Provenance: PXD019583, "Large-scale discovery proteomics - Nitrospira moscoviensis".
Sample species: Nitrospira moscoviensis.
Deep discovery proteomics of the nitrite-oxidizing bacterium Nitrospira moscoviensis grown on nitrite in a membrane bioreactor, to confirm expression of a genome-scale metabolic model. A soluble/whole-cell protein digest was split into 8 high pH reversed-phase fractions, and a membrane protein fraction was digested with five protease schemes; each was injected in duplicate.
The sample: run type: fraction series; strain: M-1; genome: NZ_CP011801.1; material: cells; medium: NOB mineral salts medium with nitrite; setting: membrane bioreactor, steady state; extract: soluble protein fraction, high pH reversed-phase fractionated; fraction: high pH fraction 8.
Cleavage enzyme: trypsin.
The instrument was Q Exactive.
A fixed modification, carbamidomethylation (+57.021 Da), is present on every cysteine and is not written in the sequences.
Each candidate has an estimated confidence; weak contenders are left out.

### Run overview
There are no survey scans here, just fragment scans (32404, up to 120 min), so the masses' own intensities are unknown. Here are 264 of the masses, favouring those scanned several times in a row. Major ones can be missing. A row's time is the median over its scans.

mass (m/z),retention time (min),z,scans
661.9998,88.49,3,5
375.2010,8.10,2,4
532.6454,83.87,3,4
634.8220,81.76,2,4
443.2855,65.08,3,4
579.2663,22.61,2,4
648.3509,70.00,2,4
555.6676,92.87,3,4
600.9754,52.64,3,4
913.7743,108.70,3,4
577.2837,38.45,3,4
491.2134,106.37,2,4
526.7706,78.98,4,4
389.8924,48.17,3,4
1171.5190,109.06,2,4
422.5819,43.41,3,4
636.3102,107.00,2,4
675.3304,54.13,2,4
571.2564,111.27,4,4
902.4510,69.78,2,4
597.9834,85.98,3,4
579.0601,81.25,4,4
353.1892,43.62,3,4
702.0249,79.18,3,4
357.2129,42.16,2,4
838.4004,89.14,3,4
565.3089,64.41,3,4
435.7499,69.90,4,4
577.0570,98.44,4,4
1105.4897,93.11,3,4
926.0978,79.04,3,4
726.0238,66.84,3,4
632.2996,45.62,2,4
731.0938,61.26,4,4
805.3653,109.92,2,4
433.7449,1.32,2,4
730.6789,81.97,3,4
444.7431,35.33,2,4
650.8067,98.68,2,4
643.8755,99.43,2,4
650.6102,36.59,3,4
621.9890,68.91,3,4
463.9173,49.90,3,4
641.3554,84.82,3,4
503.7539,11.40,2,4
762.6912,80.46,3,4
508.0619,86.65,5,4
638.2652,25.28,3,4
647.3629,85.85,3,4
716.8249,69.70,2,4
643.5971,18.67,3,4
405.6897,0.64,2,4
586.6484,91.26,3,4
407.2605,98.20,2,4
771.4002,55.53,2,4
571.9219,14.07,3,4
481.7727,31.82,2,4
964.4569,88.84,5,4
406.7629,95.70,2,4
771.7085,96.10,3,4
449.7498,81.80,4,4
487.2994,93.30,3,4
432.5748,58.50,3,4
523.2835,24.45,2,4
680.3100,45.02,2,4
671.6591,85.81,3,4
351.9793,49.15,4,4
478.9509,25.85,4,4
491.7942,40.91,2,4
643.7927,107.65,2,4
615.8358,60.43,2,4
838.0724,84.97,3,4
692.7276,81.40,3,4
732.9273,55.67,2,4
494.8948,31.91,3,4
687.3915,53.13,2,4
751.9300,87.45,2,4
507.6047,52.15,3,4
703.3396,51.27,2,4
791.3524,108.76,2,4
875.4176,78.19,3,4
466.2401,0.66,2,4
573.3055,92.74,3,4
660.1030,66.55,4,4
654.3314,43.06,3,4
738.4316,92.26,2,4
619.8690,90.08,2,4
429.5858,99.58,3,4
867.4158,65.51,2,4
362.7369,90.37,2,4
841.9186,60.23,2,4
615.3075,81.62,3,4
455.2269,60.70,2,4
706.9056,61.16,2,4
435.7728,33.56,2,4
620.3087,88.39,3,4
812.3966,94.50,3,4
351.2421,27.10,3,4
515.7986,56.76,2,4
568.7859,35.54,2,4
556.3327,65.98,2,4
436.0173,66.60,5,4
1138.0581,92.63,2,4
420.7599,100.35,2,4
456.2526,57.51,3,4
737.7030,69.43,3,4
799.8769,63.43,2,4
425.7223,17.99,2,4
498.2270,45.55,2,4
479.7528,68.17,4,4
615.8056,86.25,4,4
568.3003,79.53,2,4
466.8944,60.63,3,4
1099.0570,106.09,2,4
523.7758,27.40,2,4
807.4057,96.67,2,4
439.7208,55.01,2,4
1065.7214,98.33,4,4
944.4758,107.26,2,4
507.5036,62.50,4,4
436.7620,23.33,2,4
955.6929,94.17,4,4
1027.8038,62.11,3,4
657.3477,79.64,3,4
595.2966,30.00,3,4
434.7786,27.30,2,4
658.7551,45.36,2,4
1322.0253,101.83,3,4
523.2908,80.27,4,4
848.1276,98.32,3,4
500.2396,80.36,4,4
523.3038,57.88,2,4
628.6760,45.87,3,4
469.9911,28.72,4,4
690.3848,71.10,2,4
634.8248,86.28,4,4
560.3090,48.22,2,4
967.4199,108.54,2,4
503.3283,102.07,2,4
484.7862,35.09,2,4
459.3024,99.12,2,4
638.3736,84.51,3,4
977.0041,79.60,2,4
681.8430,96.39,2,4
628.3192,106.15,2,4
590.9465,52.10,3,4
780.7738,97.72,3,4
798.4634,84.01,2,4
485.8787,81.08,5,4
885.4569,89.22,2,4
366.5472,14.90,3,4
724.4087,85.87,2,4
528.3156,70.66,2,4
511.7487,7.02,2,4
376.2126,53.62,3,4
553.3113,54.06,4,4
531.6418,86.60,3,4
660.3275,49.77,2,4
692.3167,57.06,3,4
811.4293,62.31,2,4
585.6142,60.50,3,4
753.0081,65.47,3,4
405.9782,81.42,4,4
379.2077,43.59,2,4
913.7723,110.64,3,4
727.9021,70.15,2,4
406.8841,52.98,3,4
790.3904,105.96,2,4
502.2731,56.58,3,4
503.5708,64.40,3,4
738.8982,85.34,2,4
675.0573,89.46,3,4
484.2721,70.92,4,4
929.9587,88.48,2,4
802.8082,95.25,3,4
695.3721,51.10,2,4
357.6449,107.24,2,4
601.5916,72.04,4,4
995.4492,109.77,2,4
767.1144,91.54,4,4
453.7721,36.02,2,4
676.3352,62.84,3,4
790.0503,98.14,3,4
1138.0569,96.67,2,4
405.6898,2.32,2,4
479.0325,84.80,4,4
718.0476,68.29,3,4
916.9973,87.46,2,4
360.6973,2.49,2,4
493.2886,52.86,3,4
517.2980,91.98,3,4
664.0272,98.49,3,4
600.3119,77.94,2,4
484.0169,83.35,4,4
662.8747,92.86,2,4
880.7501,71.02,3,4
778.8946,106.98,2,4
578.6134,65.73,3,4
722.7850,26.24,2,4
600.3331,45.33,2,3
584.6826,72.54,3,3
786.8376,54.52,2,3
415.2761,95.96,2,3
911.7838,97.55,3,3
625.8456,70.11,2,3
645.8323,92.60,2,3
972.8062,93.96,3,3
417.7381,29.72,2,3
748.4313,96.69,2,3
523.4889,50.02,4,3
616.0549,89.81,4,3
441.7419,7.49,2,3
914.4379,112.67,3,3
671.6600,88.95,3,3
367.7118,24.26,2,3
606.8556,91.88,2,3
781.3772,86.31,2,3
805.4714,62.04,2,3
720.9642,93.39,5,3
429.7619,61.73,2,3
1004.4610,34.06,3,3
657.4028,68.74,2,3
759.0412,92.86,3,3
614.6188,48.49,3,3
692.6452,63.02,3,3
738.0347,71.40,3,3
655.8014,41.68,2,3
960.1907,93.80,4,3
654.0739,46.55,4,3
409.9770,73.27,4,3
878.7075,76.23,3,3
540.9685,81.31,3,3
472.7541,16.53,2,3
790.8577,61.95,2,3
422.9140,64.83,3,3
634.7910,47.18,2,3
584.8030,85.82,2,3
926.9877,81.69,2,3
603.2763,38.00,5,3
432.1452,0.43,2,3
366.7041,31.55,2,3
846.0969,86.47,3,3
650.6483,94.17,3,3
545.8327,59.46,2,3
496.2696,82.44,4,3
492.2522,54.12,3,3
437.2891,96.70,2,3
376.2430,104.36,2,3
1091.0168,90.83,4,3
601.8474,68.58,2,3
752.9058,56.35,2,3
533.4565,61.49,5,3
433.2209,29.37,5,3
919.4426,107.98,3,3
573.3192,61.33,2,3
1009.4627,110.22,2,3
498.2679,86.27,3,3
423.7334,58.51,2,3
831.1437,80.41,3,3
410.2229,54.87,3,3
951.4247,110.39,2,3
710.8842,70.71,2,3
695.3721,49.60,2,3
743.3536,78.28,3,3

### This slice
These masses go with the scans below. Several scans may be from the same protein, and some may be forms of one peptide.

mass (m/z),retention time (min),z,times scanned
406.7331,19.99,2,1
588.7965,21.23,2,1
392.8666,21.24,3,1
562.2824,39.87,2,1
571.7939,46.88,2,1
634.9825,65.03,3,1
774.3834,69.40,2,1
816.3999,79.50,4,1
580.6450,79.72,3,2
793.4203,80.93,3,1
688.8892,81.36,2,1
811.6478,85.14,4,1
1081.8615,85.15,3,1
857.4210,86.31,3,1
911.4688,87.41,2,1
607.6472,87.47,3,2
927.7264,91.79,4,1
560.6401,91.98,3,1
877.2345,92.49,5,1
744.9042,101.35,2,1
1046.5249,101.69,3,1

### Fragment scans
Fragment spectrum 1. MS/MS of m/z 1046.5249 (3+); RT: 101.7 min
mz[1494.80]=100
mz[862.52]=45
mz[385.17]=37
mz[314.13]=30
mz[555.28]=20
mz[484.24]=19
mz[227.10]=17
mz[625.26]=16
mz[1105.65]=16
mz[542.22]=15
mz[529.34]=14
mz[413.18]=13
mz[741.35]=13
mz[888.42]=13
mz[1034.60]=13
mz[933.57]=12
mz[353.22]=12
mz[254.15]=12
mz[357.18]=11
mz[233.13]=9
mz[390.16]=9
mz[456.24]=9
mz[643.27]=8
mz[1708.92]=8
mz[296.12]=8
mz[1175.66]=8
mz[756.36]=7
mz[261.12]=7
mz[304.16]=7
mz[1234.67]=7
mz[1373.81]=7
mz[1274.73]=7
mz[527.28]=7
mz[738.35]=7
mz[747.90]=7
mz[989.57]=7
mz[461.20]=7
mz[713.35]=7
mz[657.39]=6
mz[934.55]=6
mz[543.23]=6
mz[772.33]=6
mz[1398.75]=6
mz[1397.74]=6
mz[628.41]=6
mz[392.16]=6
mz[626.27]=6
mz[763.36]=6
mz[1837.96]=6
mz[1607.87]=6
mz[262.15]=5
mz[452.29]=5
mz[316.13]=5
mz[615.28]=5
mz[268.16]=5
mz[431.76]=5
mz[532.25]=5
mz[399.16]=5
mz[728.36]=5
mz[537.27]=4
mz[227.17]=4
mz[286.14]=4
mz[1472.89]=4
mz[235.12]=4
Annotated peaks: 529.34 [y(5)] | 628.41 [y(6)] | 862.52 [y(8)] | 431.76 [y(8)^2+] | 933.57 [y(9)] | 1034.60 [y(10)] | 1105.65 [y(11)] | 1234.67 [y(12)] | 1397.74 [y(13)] | 1494.80 [y(14)] | 747.90 [y(14)^2+] | 1607.87 [y(15)] | 1708.92 [y(16)] | 1837.96 [y(17)] | 314.13 [b(3)] | 385.17 [b(4)] | 484.24 [b(5)] | 555.28 [b(6)] | 741.35 [b(7)] | 888.42 [b(8)] | 296.12 [b(3)-18] | 537.27 [b(6)-18] | 286.14 [a(3)] | 357.18 [a(4)] | 456.24 [a(5)] | 527.28 [a(6)] | 713.35 [a(7)] | 227.10 [internal-PE] | 227.17 [internal-LI] | 233.13 [internal-PY-28] | 235.12 [internal-PH] | 261.12 [internal-PY] | 316.13 [internal-EW] | 390.16 [internal-PYE] | 413.18 [internal-PEW] | 461.20 [internal-PYEA] | 542.22 [internal-PEWE] | 756.36 [internal-PEWETL] | 1398.75 [y(13) M+1]
Peptide matches:
1. PTDAVAWFPEWETLPYEATAPHVGLIAR (99%)

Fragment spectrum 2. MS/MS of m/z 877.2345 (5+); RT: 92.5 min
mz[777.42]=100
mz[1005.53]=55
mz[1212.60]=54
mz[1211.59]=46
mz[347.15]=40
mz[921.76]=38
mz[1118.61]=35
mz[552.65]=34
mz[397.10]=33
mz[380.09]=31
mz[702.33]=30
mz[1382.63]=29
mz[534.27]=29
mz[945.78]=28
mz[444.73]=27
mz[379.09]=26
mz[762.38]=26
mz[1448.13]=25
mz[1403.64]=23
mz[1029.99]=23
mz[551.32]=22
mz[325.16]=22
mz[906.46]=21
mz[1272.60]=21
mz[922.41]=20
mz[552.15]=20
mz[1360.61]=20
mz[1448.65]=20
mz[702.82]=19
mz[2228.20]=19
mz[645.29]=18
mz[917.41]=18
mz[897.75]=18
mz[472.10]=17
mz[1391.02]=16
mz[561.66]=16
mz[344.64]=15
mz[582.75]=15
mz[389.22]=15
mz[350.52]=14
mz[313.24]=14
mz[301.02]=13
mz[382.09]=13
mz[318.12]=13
Annotated peaks: 551.32 [y(5)] | 777.42 [y(7)] | 389.22 [y(7)^2+] | 906.46 [y(8)] | 1005.53 [y(9)] | 1118.61 [y(10)] | 1212.60 [b(22)^2+] | 444.73 [y(8)-18^2+] | 534.27 [internal-PEHGL]
Peptide matches:
1. ALAPGLFMYHCASPVPNPHIHLAN[+0.9840]GMYGMILVEPEHGLPK picked at isotope +2 (55%)
2. anything else (45%)

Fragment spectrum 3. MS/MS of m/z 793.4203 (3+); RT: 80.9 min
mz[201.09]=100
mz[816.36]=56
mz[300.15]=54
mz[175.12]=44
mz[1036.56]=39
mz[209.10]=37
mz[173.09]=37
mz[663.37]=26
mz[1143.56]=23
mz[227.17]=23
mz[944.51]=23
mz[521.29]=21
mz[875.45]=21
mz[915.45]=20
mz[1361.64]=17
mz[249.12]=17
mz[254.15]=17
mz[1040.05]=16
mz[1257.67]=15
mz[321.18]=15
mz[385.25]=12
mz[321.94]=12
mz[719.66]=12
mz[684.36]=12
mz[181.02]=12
Annotated peaks: 321.18 [y(3)] | 521.29 [y(5)] | 684.36 [y(6)] | 1036.56 [y(10)] | 201.09 [b(2)] | 300.15 [b(3)] | 173.09 [a(2)] | 254.15 [internal-PGV]
Peptide matches:
1. AEVITGDADLKDLPGVVYVTSSK picked at isotope +1 (90%)

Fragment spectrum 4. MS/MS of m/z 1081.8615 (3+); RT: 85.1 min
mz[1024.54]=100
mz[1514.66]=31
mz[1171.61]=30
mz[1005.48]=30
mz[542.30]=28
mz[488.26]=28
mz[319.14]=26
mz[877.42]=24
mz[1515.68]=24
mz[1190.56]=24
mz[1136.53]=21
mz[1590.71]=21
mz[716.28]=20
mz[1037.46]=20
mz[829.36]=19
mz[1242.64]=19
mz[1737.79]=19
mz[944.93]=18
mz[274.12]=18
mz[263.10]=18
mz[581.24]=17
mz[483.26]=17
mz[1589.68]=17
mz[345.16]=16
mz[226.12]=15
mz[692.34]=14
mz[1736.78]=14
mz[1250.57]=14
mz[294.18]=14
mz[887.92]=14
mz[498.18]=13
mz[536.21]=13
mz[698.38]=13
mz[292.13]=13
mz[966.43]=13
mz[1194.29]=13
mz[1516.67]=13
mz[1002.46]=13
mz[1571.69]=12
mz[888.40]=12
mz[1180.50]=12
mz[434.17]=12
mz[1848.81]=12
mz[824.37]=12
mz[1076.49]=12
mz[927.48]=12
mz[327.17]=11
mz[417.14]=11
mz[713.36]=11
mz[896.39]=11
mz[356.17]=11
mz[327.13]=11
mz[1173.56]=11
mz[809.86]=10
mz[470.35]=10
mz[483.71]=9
Annotated peaks: 294.18 [y(2)] | 542.30 [y(4)] | 698.38 [y(6)] | 927.48 [y(9)] | 1024.54 [y(10)] | 1171.61 [y(11)] | 1242.64 [y(12)] | 356.17 [b(3)] | 716.28 [b(6)] | 829.36 [b(7)] | 966.43 [b(8)] | 483.71 [b(8)^2+] | 1037.46 [b(9)] | 1136.53 [b(10)] | 1250.57 [b(11)] | 887.92 [b(19)^2+] | 944.93 [b(20)^2+] | 292.13 [b(5)-18^2+] | 226.12 [internal-PGA] | 327.17 [internal-PGAT] | 483.26 [internal-PGATGV] | 498.18 [internal-HNMD]
Peptide matches:
1. FAHNMDLHAVNGPGGGAGANLAFPGATGVFTFK (99%)

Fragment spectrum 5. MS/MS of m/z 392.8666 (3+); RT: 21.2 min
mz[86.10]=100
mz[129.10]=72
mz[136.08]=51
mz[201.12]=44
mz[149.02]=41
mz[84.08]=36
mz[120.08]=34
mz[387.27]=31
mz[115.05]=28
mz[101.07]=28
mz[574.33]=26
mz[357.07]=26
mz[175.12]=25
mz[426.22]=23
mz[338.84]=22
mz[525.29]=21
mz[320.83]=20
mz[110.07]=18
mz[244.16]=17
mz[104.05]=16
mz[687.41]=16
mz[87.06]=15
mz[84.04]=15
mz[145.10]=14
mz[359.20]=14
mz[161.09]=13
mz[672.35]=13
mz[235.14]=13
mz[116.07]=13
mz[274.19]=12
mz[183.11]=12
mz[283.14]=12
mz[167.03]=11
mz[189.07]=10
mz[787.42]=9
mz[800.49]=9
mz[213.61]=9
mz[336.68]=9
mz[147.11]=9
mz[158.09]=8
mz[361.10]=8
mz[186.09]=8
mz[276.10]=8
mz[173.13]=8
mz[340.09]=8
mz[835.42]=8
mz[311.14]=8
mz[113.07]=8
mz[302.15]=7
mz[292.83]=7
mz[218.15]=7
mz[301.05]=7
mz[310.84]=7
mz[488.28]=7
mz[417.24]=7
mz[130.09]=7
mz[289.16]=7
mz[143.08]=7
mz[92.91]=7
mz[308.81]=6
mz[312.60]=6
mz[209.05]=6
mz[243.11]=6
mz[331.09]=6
Annotated peaks: 175.12 [y(1)] | 289.16 [y(2)] | 426.22 [y(3)] | 213.61 [y(3)^2+] | 525.29 [y(4)] | 672.35 [y(5)] | 336.68 [y(5)^2+] | 835.42 [y(6)] | 115.05 [b(2)] | 243.11 [b(3)] | 158.09 [y(1)-17] | 87.06 [a(2)] | 84.04 [imm(Q-17)] | 101.07 [imm(Q)] | 110.07 [imm(H)] | 120.08 [imm(F)] | 136.08 [imm(Y)]
Peptide matches:
1. GGQVYFVHNR (99%)

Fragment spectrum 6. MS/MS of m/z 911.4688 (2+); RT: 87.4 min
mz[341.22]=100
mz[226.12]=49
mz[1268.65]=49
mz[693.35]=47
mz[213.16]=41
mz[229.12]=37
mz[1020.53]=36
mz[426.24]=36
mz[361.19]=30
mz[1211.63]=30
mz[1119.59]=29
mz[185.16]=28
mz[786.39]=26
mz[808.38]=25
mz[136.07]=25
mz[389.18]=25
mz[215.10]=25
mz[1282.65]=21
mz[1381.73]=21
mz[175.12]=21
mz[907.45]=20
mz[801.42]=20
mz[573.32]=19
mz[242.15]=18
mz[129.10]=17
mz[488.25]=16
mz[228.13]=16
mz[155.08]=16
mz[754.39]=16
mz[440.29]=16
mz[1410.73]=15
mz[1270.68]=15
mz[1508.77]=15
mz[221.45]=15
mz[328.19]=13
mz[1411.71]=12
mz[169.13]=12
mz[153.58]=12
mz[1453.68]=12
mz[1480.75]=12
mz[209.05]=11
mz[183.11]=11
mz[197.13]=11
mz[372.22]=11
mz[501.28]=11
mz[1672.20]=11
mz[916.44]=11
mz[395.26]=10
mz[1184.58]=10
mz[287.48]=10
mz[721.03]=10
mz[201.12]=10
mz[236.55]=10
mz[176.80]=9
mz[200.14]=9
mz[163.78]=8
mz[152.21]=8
Annotated peaks: 175.12 [y(1)] | 693.35 [y(5)] | 808.38 [y(6)] | 907.45 [y(7)] | 1020.53 [y(8)] | 1119.59 [y(9)] | 1282.65 [y(10)] | 1410.73 [y(12)] | 754.39 [y(13)^2+] | 215.10 [b(2)] | 801.42 [b(8)] | 226.12 [internal-PGA] | 328.19 [internal-LVD] | 389.18 [internal-PGAY] | 136.07 [imm(Y)]
Peptide matches:
1. VDVPGAYVLVDHSFFR picked at isotope +1 (99%)

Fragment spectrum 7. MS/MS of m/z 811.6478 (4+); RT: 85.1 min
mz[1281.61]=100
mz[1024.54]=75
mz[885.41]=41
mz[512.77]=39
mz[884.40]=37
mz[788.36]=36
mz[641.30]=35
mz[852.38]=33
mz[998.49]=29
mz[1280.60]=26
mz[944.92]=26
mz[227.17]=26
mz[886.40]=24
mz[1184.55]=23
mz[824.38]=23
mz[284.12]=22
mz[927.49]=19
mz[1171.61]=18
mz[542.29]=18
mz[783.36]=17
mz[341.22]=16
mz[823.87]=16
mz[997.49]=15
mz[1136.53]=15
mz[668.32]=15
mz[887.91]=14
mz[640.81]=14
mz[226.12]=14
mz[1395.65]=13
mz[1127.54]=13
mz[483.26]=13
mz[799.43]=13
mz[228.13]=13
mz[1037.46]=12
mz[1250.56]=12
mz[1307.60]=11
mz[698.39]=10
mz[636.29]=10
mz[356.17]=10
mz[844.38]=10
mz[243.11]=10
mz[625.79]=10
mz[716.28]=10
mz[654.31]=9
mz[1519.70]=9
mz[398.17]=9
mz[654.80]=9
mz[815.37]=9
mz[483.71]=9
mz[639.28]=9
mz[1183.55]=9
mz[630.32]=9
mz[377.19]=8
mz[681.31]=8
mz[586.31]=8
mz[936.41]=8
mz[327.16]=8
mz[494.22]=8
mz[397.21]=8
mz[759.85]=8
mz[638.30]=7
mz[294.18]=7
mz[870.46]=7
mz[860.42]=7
Same neutral mass as scan 4, in a different charge state and at about the same time. Shared peaks include scan 4's b(19)^2+, b(20)^2+, y(2), y(4), y(6), y(9), y(10) and y(11).
Annotated peaks: 294.18 [y(2)] | 542.29 [y(4)] | 698.39 [y(6)] | 799.43 [y(7)] | 870.46 [y(8)] | 927.49 [y(9)] | 1024.54 [y(10)] | 512.77 [y(10)^2+] | 1171.61 [y(11)] | 586.31 [y(11)^2+] | 356.17 [b(3)] | 716.28 [b(6)] | 483.71 [b(8)^2+] | 1037.46 [b(9)] | 1136.53 [b(10)] | 1250.56 [b(11)] | 625.79 [b(11)^2+] | 1307.60 [b(12)] | 654.31 [b(12)^2+] | 759.85 [b(15)^2+] | 788.36 [b(16)^2+] | 823.87 [b(17)^2+] | 852.38 [b(18)^2+] | 887.91 [b(19)^2+] | 944.92 [b(20)^2+] | 815.37 [b(17)-17^2+] | 936.41 [b(20)-17^2+] | 226.12 [internal-PGA] | 228.13 [internal-NL] | 243.11 [internal-GAN] | 327.16 [internal-PGAT] | 483.26 [internal-PGATGV] | 824.38 [b(17)^2+ M+1]
Peptide matches:
1. FAHNMDLHAVNGPGGGAGANLAFPGATGVFTFK (99%)
Likely also present: LLNPGEITFCVMAR [z=2] - 227.17 [b(2)] | 341.22 [b(3)] | 377.19 [y(3)] | 636.29 [y(5)] | 783.36 [y(6)] | 997.49 [y(8)] | 1183.55 [y(10)] | 1280.60 [y(11)]

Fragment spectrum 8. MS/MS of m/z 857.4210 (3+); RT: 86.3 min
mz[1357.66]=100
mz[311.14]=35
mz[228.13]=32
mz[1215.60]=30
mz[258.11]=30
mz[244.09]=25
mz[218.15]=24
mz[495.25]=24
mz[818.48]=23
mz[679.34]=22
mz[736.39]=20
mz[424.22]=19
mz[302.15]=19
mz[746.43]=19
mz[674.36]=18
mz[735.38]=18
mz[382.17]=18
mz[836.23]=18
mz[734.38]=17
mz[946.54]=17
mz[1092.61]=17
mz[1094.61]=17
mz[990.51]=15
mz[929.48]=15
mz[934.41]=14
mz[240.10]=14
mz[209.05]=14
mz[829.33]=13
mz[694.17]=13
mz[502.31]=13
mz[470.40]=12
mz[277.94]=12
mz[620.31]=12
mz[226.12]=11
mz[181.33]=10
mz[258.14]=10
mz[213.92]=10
Annotated peaks: 502.31 [y(4)] | 674.36 [y(6)] | 1357.66 [y(13)] | 679.34 [y(13)^2+] | 244.09 [b(3)] | 240.10 [internal-EGA-18] | 258.11 [internal-EGA] | 382.17 [internal-AYF] | 424.22 [internal-YFL] | 495.25 [internal-AYFL]
Peptide matches:
1. GGEQAYAYFLIPDEGALTGDAQKR (60%)
2. anything else (40%)

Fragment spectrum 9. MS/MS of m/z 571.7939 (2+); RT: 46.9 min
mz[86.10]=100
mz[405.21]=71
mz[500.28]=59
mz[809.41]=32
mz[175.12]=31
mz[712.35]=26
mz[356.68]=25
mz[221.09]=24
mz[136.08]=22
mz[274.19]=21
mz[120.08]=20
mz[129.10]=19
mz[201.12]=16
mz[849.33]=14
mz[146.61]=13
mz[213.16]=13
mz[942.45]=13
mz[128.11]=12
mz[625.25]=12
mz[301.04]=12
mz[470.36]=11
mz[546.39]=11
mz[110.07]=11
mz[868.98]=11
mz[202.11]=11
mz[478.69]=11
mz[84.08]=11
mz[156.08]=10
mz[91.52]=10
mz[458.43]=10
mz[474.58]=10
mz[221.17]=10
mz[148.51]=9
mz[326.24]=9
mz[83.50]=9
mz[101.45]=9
Annotated peaks: 175.12 [y(1)] | 500.28 [y(4)] | 712.35 [y(6)] | 356.68 [y(6)^2+] | 809.41 [y(7)] | 405.21 [y(7)^2+] | 221.09 [b(2)] | 86.10 [imm(L/I)] | 136.08 [imm(Y)]
Peptide matches:
1. YGLPPDPVER (99%)

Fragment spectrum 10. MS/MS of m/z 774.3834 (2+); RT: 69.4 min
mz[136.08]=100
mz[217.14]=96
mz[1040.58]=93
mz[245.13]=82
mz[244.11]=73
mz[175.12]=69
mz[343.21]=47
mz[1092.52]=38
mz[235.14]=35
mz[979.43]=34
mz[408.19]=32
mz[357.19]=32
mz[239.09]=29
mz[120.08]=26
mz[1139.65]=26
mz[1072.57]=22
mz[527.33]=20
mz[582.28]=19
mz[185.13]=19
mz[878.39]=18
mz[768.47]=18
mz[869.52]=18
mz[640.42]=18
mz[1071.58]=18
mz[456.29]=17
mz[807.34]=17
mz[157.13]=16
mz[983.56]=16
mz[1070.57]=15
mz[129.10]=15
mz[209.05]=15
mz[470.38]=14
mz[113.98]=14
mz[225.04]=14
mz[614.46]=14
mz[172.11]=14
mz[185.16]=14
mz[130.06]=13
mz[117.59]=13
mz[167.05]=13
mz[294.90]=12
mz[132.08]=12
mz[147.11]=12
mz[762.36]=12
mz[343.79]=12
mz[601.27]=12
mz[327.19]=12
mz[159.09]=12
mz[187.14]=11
Annotated peaks: 175.12 [y(1)] | 807.34 [y(7)] | 878.39 [y(8)] | 979.43 [y(9)] | 1092.52 [y(10)] | 244.11 [b(2)] | 357.19 [b(3)] | 159.09 [imm(W)]
Peptide matches:
1. GWLVLTATDESAER (99%)
Likely also present: MLYVGNTQIALPAR [z=2] - 245.13 [b(2)] | 343.21 [y(3)] | 408.19 [b(3)] | 456.29 [y(4)] | 527.33 [y(5)] | 983.56 [y(9)] | 1040.58 [y(10)] | 1139.65 [y(11)]

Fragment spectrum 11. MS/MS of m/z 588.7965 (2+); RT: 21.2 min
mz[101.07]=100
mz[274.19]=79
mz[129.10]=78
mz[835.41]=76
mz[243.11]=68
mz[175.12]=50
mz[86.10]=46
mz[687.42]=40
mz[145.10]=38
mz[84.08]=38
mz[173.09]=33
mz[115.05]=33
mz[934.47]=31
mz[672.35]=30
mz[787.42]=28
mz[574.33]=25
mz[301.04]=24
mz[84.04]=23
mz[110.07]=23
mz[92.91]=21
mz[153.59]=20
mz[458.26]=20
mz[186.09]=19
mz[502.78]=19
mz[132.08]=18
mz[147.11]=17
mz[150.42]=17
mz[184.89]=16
Same neutral mass as scan 5, at another charge and at about the same time. Recurring here: that scan's b(2), b(3), y(1), y(5) and y(6).
Annotated peaks: 175.12 [y(1)] | 672.35 [y(5)] | 835.41 [y(6)] | 934.47 [y(7)] | 115.05 [b(2)] | 243.11 [b(3)] | 84.04 [imm(Q-17)] | 101.07 [imm(Q)] | 110.07 [imm(H)]
Peptide matches:
1. GGQVYFVHNR (99%)

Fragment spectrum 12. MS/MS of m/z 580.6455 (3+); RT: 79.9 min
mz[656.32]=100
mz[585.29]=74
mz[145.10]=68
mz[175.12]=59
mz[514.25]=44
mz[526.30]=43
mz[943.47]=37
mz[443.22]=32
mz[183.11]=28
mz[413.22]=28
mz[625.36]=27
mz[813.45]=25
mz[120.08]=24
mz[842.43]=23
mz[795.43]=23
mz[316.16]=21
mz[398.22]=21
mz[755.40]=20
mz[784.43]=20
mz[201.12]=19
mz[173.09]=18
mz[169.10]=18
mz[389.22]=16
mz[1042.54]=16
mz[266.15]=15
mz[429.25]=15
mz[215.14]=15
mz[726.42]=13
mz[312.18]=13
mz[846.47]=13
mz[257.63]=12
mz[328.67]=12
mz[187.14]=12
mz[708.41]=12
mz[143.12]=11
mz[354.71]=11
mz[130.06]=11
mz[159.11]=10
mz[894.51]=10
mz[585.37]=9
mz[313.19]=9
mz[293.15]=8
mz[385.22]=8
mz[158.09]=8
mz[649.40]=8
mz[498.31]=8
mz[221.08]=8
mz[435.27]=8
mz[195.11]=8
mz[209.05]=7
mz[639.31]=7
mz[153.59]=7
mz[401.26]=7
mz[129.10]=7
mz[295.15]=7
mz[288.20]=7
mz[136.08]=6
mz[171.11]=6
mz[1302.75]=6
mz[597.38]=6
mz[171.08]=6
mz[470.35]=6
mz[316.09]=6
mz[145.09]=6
Annotated peaks: 175.12 [y(1)] | 312.18 [y(2)] | 443.22 [y(3)] | 514.25 [y(4)] | 257.63 [y(4)^2+] | 585.29 [y(5)] | 293.15 [y(5)^2+] | 656.32 [y(6)] | 328.67 [y(6)^2+] | 755.40 [y(7)] | 842.43 [y(8)] | 943.47 [y(9)] | 1042.54 [y(10)] | 784.43 [y(15)^2+] | 173.09 [b(2)] | 158.09 [y(1)-17] | 295.15 [y(2)-17] | 639.31 [y(6)-17] | 145.10 [a(2)] | 143.12 [internal-VA-28] | 169.10 [internal-AP] | 171.11 [internal-VA] | 183.11 [internal-VT-18] | 195.11 [internal-PP] | 201.12 [internal-VT] | 266.15 [internal-APP] | 313.19 [internal-VAAA] | 316.16 [internal-PAF] | 413.22 [internal-PPAF] | 429.25 [internal-PAFL] | 526.30 [internal-PPAFL] | 120.08 [imm(F)]
Peptide matches:
1. TAPPAFLVTSVAAAMHR (99%)

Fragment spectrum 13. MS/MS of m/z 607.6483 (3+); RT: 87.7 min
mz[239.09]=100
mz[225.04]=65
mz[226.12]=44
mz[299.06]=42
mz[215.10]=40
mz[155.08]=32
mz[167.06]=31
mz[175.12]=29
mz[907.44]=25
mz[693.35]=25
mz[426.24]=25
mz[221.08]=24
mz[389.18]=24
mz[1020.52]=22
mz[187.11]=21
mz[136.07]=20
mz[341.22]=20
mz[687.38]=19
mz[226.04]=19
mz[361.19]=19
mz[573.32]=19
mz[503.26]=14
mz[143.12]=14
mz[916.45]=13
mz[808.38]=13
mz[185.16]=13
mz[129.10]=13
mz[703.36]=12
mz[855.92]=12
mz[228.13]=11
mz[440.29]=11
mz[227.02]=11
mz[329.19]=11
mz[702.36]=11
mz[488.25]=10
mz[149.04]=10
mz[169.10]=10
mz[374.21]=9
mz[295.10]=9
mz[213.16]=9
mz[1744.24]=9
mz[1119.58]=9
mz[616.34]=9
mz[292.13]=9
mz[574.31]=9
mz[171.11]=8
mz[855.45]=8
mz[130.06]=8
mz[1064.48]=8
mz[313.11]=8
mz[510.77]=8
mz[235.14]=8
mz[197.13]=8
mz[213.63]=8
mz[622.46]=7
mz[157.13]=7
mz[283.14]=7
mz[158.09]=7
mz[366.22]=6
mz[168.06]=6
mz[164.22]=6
Annotated peaks: 175.12 [y(1)] | 693.35 [y(5)] | 808.38 [y(6)] | 907.44 [y(7)] | 1020.52 [y(8)] | 510.77 [y(8)^2+] | 1119.58 [y(9)] | 503.26 [y(13)^3+] | 215.10 [b(2)] | 702.36 [b(7)] | 158.09 [y(1)-17] | 187.11 [a(2)] | 226.12 [internal-PGA] | 292.13 [internal-GAY] | 389.18 [internal-PGAY] | 488.25 [internal-PGAYV] | 136.07 [imm(Y)]
Peptide matches:
1. VDVPGAYVLVDHSFFR (90%)

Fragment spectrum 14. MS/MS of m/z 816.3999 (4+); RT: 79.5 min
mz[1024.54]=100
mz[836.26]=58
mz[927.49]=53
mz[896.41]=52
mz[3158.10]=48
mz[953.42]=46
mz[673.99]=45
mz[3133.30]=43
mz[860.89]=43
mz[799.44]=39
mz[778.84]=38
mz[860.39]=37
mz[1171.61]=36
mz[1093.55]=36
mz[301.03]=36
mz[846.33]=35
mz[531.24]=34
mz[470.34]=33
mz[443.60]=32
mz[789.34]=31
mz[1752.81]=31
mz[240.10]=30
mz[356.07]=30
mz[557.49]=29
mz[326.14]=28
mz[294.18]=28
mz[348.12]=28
Annotated peaks: 294.18 [y(2)] | 799.44 [y(7)] | 927.49 [y(9)] | 1024.54 [y(10)] | 1171.61 [y(11)] | 860.89 [b(18)^2+] | 896.41 [b(19)^2+] | 953.42 [b(20)^2+]
Peptide matches:
1. FAHNM[+15.9949]DLHAVN[+0.9840]GPGGGAGANLAFPGATGVFTFK picked at isotope +2 (70%)
2. FAHN[+0.9840]M[+15.9949]DLHAVNGPGGGAGANLAFPGATGVFTFK picked at isotope +2 (10%)
3. anything else (20%)

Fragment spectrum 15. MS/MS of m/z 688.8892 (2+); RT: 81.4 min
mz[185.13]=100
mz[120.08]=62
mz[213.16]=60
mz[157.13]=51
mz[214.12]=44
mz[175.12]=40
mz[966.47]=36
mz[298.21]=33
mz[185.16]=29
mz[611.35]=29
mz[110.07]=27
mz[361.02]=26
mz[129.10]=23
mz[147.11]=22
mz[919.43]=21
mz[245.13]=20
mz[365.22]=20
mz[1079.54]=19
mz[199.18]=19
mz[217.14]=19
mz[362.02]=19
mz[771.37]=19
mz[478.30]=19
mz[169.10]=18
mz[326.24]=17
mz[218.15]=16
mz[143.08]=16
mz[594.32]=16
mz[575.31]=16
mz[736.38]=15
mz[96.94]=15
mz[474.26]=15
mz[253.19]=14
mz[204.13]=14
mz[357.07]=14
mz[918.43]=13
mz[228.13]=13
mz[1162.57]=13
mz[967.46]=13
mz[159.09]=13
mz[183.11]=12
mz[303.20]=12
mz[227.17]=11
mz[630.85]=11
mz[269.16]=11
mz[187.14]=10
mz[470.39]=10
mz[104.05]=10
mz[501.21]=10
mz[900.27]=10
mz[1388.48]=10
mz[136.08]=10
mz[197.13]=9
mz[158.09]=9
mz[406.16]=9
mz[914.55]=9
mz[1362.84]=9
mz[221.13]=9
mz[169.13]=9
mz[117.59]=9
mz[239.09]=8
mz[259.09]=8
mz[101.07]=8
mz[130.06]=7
Annotated peaks: 147.11 [y(1)] | 218.15 [y(2)] | 365.22 [y(3)] | 478.30 [y(4)] | 736.38 [y(6)] | 966.47 [y(8)] | 185.13 [b(2)] | 298.21 [b(3)] | 129.10 [y(1)-18] | 157.13 [a(2)] | 501.21 [internal-EEEL] | 120.08 [imm(F)]
Peptide matches:
1. LALLTEEELFAK (90%)

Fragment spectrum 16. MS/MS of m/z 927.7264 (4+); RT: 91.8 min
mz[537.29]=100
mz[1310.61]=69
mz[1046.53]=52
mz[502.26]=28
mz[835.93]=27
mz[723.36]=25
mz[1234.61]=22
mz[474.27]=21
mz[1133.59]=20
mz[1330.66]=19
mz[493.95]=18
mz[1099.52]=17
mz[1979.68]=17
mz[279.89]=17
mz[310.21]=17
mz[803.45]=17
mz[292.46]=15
Annotated peaks: 537.29 [y(4)] | 1310.61 [y(11)] | 1330.66 [b(12)] | 835.93 [b(15)^2+] | 502.26 [b(9)-18^2+] | 310.21 [internal-PVL]
Peptide matches:
1. LKGHVVEEEPDPVLQLPVSAFIPEDFVADPHQR (60%)
2. anything else (40%)

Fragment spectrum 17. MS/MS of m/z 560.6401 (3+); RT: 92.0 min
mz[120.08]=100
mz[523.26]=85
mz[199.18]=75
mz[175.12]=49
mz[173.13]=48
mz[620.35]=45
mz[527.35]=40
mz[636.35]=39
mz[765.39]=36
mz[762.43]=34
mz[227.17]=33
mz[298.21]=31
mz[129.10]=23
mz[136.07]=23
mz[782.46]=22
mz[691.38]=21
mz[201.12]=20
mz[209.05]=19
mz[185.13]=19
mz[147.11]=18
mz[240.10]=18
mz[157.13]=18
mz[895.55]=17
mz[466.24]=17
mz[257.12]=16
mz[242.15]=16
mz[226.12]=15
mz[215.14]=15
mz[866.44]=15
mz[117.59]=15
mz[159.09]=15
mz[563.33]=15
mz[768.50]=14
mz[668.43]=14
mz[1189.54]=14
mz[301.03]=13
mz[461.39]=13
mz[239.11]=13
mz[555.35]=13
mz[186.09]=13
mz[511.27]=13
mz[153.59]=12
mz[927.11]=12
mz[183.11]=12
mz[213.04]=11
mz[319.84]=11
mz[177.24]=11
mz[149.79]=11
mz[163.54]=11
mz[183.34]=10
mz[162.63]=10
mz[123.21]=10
Annotated peaks: 175.12 [y(1)] | 466.24 [y(4)] | 523.26 [y(5)] | 636.35 [y(6)] | 765.39 [y(7)] | 866.44 [y(8)] | 227.17 [b(2)] | 298.21 [b(3)] | 199.18 [a(2)] | 120.08 [imm(F)]
Peptide matches:
1. LIAIQQFTELGSGFR (99%)

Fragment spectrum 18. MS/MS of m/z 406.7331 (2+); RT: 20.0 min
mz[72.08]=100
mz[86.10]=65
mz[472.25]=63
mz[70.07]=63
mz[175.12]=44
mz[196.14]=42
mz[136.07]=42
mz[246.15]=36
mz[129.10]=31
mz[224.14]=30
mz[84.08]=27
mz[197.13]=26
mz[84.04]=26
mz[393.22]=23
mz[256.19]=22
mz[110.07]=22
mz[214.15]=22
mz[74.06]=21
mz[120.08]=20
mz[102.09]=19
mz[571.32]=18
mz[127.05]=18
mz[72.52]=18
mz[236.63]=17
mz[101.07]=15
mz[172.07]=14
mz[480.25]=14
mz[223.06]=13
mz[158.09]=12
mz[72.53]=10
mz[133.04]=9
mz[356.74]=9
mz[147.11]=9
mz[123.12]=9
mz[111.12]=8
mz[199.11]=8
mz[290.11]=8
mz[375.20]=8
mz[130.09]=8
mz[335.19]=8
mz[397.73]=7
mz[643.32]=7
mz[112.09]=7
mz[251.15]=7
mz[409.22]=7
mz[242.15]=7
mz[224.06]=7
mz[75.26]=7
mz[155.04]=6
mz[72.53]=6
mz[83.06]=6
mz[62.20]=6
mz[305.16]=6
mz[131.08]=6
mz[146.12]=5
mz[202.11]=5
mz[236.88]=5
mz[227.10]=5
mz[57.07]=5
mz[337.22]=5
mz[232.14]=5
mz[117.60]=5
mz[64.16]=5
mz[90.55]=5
Annotated peaks: 175.12 [y(1)] | 246.15 [y(2)] | 375.20 [y(3)] | 472.25 [y(4)] | 236.63 [y(4)^2+] | 571.32 [y(5)] | 242.15 [b(2)] | 158.09 [y(1)-17] | 224.14 [b(2)-18] | 101.07 [a(1)] | 214.15 [a(2)] | 397.73 [p-18^2+] | 197.13 [internal-VP] | 199.11 [internal-PE-28] | 227.10 [internal-PE] | 70.07 [imm(P)] | 72.08 [imm(V)] | 84.04 [imm(E-18)] | 86.10 [imm(L/I)] | 112.09 [imm(R-17)]
Peptide matches:
1. QLVPEAR (99%)

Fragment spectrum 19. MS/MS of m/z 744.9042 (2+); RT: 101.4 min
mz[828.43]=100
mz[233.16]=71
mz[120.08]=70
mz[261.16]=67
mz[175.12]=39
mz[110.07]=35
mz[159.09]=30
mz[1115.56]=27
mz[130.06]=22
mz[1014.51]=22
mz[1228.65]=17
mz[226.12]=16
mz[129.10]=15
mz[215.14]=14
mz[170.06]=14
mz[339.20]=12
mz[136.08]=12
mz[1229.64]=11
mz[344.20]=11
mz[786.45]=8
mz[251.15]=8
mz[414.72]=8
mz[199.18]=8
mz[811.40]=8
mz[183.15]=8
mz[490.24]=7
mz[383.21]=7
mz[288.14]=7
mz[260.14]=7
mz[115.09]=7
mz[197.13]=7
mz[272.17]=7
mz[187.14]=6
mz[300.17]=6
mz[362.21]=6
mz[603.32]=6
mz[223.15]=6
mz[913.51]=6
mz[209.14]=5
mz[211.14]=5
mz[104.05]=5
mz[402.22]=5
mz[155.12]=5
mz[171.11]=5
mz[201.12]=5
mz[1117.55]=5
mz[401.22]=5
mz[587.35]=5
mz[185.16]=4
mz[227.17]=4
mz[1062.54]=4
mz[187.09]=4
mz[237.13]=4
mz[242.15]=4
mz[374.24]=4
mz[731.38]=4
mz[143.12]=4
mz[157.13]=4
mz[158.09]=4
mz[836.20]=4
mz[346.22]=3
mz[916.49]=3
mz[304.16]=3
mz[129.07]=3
Annotated peaks: 175.12 [y(1)] | 304.16 [y(2)] | 490.24 [y(3)] | 603.32 [y(4)] | 731.38 [y(5)] | 828.43 [y(6)] | 414.72 [y(6)^2+] | 1014.51 [y(7)] | 1115.56 [y(8)] | 1228.65 [y(9)] | 261.16 [b(2)] | 374.24 [b(3)] | 158.09 [y(1)-17] | 811.40 [y(6)-17] | 233.16 [a(2)] | 187.14 [internal-LT-28] | 197.13 [internal-LT-18] | 215.14 [internal-LT] | 226.12 [internal-PQ] | 242.15 [internal-QL] | 260.14 [internal-TW-28] | 272.17 [internal-LW-28] | 288.14 [internal-TW] | 300.17 [internal-LW] | 339.20 [internal-PQL] | 344.20 [internal-FLT-18] | 362.21 [internal-FLT] | 383.21 [internal-LTW-18] | 401.22 [internal-LTW] | 120.08 [imm(F)] | 159.09 [imm(W)]
Peptide matches:
1. LFLTWPQLWER (99%)

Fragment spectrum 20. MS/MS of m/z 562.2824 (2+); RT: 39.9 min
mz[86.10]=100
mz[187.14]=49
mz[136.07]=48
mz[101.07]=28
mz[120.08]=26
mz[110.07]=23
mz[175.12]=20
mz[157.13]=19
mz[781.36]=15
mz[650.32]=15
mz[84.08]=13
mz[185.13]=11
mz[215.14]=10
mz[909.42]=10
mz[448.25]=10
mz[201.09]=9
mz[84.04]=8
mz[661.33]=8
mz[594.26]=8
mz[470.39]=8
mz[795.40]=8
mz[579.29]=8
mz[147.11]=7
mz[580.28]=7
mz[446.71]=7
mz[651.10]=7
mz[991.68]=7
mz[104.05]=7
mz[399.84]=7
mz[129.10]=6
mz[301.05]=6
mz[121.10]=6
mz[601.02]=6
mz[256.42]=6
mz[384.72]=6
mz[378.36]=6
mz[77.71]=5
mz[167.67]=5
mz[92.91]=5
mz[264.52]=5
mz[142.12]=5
Annotated peaks: 175.12 [y(1)] | 448.25 [y(4)] | 579.29 [y(5)] | 650.32 [y(6)] | 781.36 [y(7)] | 909.42 [y(8)] | 215.14 [b(2)] | 187.14 [a(2)] | 84.04 [imm(Q-17)] | 86.10 [imm(L/I)] | 101.07 [imm(Q)] | 104.05 [imm(M)]
Peptide matches:
1. TLQMAMSSVR (99%)

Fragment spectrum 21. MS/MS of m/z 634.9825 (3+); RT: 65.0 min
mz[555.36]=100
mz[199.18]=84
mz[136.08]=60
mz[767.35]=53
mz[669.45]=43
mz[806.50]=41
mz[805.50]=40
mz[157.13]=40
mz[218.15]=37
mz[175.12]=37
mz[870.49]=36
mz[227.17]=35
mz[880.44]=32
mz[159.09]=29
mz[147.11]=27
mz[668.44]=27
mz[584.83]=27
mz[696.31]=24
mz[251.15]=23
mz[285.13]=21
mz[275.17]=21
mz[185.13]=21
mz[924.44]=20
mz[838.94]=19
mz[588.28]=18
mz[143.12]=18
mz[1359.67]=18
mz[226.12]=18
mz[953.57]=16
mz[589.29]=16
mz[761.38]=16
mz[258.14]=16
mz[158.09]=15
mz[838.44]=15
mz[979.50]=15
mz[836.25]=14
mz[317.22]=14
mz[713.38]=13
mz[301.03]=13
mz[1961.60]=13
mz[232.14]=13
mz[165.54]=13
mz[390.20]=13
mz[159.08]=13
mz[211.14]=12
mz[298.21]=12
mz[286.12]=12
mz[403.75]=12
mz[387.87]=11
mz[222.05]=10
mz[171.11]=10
Annotated peaks: 147.11 [y(1)] | 275.17 [y(2)] | 390.20 [y(3)] | 589.29 [y(5)] | 761.38 [y(7)] | 924.44 [y(8)] | 696.31 [b(7)] | 767.35 [b(8)] | 880.44 [b(9)] | 979.50 [b(10)] | 258.14 [y(2)-17] | 136.08 [imm(Y)]
Peptide matches:
1. HGLAMADAIVYATAQDQK (98%)

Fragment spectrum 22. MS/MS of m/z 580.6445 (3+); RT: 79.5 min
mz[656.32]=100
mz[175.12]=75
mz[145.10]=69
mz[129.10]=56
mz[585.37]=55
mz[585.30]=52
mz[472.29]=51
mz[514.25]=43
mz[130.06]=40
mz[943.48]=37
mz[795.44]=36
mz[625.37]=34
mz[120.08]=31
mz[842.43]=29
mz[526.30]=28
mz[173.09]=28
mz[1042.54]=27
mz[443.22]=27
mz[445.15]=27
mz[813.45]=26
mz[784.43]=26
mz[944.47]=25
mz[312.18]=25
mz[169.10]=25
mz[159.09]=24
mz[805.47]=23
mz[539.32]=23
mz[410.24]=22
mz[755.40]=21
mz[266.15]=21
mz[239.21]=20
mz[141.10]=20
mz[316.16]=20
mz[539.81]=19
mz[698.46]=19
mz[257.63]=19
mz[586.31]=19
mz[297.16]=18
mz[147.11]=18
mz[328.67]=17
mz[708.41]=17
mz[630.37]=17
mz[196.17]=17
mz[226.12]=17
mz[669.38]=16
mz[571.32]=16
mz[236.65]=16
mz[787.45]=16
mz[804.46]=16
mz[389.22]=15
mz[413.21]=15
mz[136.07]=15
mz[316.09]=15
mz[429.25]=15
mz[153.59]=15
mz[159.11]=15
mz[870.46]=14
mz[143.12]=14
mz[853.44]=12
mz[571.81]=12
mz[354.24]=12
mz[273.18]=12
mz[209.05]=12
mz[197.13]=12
The same precursor as scan 12 and at about the same time. Recurring here: scan 12's y(4)^2+, y(6), y(6)^2+, y(7), y(8), y(9), y(10) and y(15)^2+.
Annotated peaks: 175.12 [y(1)] | 312.18 [y(2)] | 443.22 [y(3)] | 514.25 [y(4)] | 257.63 [y(4)^2+] | 656.32 [y(6)] | 328.67 [y(6)^2+] | 755.40 [y(7)] | 842.43 [y(8)] | 943.48 [y(9)] | 1042.54 [y(10)] | 784.43 [y(15)^2+] | 173.09 [b(2)] | 585.30 [b(6)] | 413.21 [y(8)-17^2+] | 145.10 [a(2)] | 266.15 [internal-APP] | 316.16 [internal-PAF] | 429.25 [internal-PAFL] | 526.30 [internal-PPAFL] | 625.37 [internal-PPAFLV] | 120.08 [imm(F)]
Peptide matches:
1. TAPPAFLVTSVAAAMHR (99%)

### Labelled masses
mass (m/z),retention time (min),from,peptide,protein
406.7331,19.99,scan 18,QLVPEAR,mfd
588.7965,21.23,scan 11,GGQVYFVHNR,mfd
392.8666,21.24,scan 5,GGQVYFVHNR,mfd
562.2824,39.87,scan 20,TLQMAMSSVR,mfd
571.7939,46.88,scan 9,YGLPPDPVER,mfd
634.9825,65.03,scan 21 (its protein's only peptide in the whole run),HGLAMADAIVYATAQDQK,vapC (rests on one peptide)
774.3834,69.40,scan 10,GWLVLTATDESAER,mfd
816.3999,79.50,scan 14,FAHNM[+15.9949]DLHAVN[+0.9840]GPGGGAGANLAFPGATGVFTFK picked at isotope +2 (uncertain),Cu-NIR (A0A0K2G7F6)
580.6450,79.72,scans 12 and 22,TAPPAFLVTSVAAAMHR,mfd
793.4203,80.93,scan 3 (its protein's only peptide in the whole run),AEVITGDADLKDLPGVVYVTSSK picked at isotope +1,vapC (rests on one peptide)
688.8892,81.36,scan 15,LALLTEEELFAK,mfd
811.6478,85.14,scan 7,FAHNMDLHAVNGPGGGAGANLAFPGATGVFTFK,Cu-NIR (A0A0K2G7F6)
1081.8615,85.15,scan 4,FAHNMDLHAVNGPGGGAGANLAFPGATGVFTFK,Cu-NIR (A0A0K2G7F6)
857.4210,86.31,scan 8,GGEQAYAYFLIPDEGALTGDAQKR (uncertain),"mfd, if the peptide is right"
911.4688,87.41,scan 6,VDVPGAYVLVDHSFFR picked at isotope +1,Cu-NIR (A0A0K2G7F6)
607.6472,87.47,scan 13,VDVPGAYVLVDHSFFR,Cu-NIR (A0A0K2G7F6)
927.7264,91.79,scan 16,LKGHVVEEEPDPVLQLPVSAFIPEDFVADPHQR (uncertain),"mfd, if the peptide is right"
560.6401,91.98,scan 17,LIAIQQFTELGSGFR,mfd
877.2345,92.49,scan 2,ALAPGLFMYHCASPVPNPHIHLAN[+0.9840]GMYGMILVEPEHGLPK picked at isotope +2 (uncertain),"Cu-NIR (A0A0K2G7F6), if the peptide is right"
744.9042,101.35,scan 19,LFLTWPQLWER,mfd
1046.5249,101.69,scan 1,PTDAVAWFPEWETLPYEATAPHVGLIAR,mfd

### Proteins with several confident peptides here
- Scans 1, 5, 9, 10, 11, 12, 15, 17, 18, 19, 20 and 22: 10 peptides of Transcription-repair-coupling factor (mfd, A0A0K2GJ73). These scans cover residues 55-68, 83-110, 120-136, 319-329, 447-458, 765-774, 812-821, 834-840, 933-947 and 1048-1057 of its 1155 residues. Scans 8 and 16 may belong here too.
- Scans 3 and 21: 2 peptides of Ribonuclease VapC (vapC, A0A0K2GIA7). These scans cover residues 86-126 of its 127 residues.
- Scans 4, 6, 7, 13 and 14: 2 peptides of Cu-NIR (NITMOv2_0086, A0A0K2G7F6). These scans cover residues 22-54 and 211-226 of its 252 residues. Scan 2 may belong here too.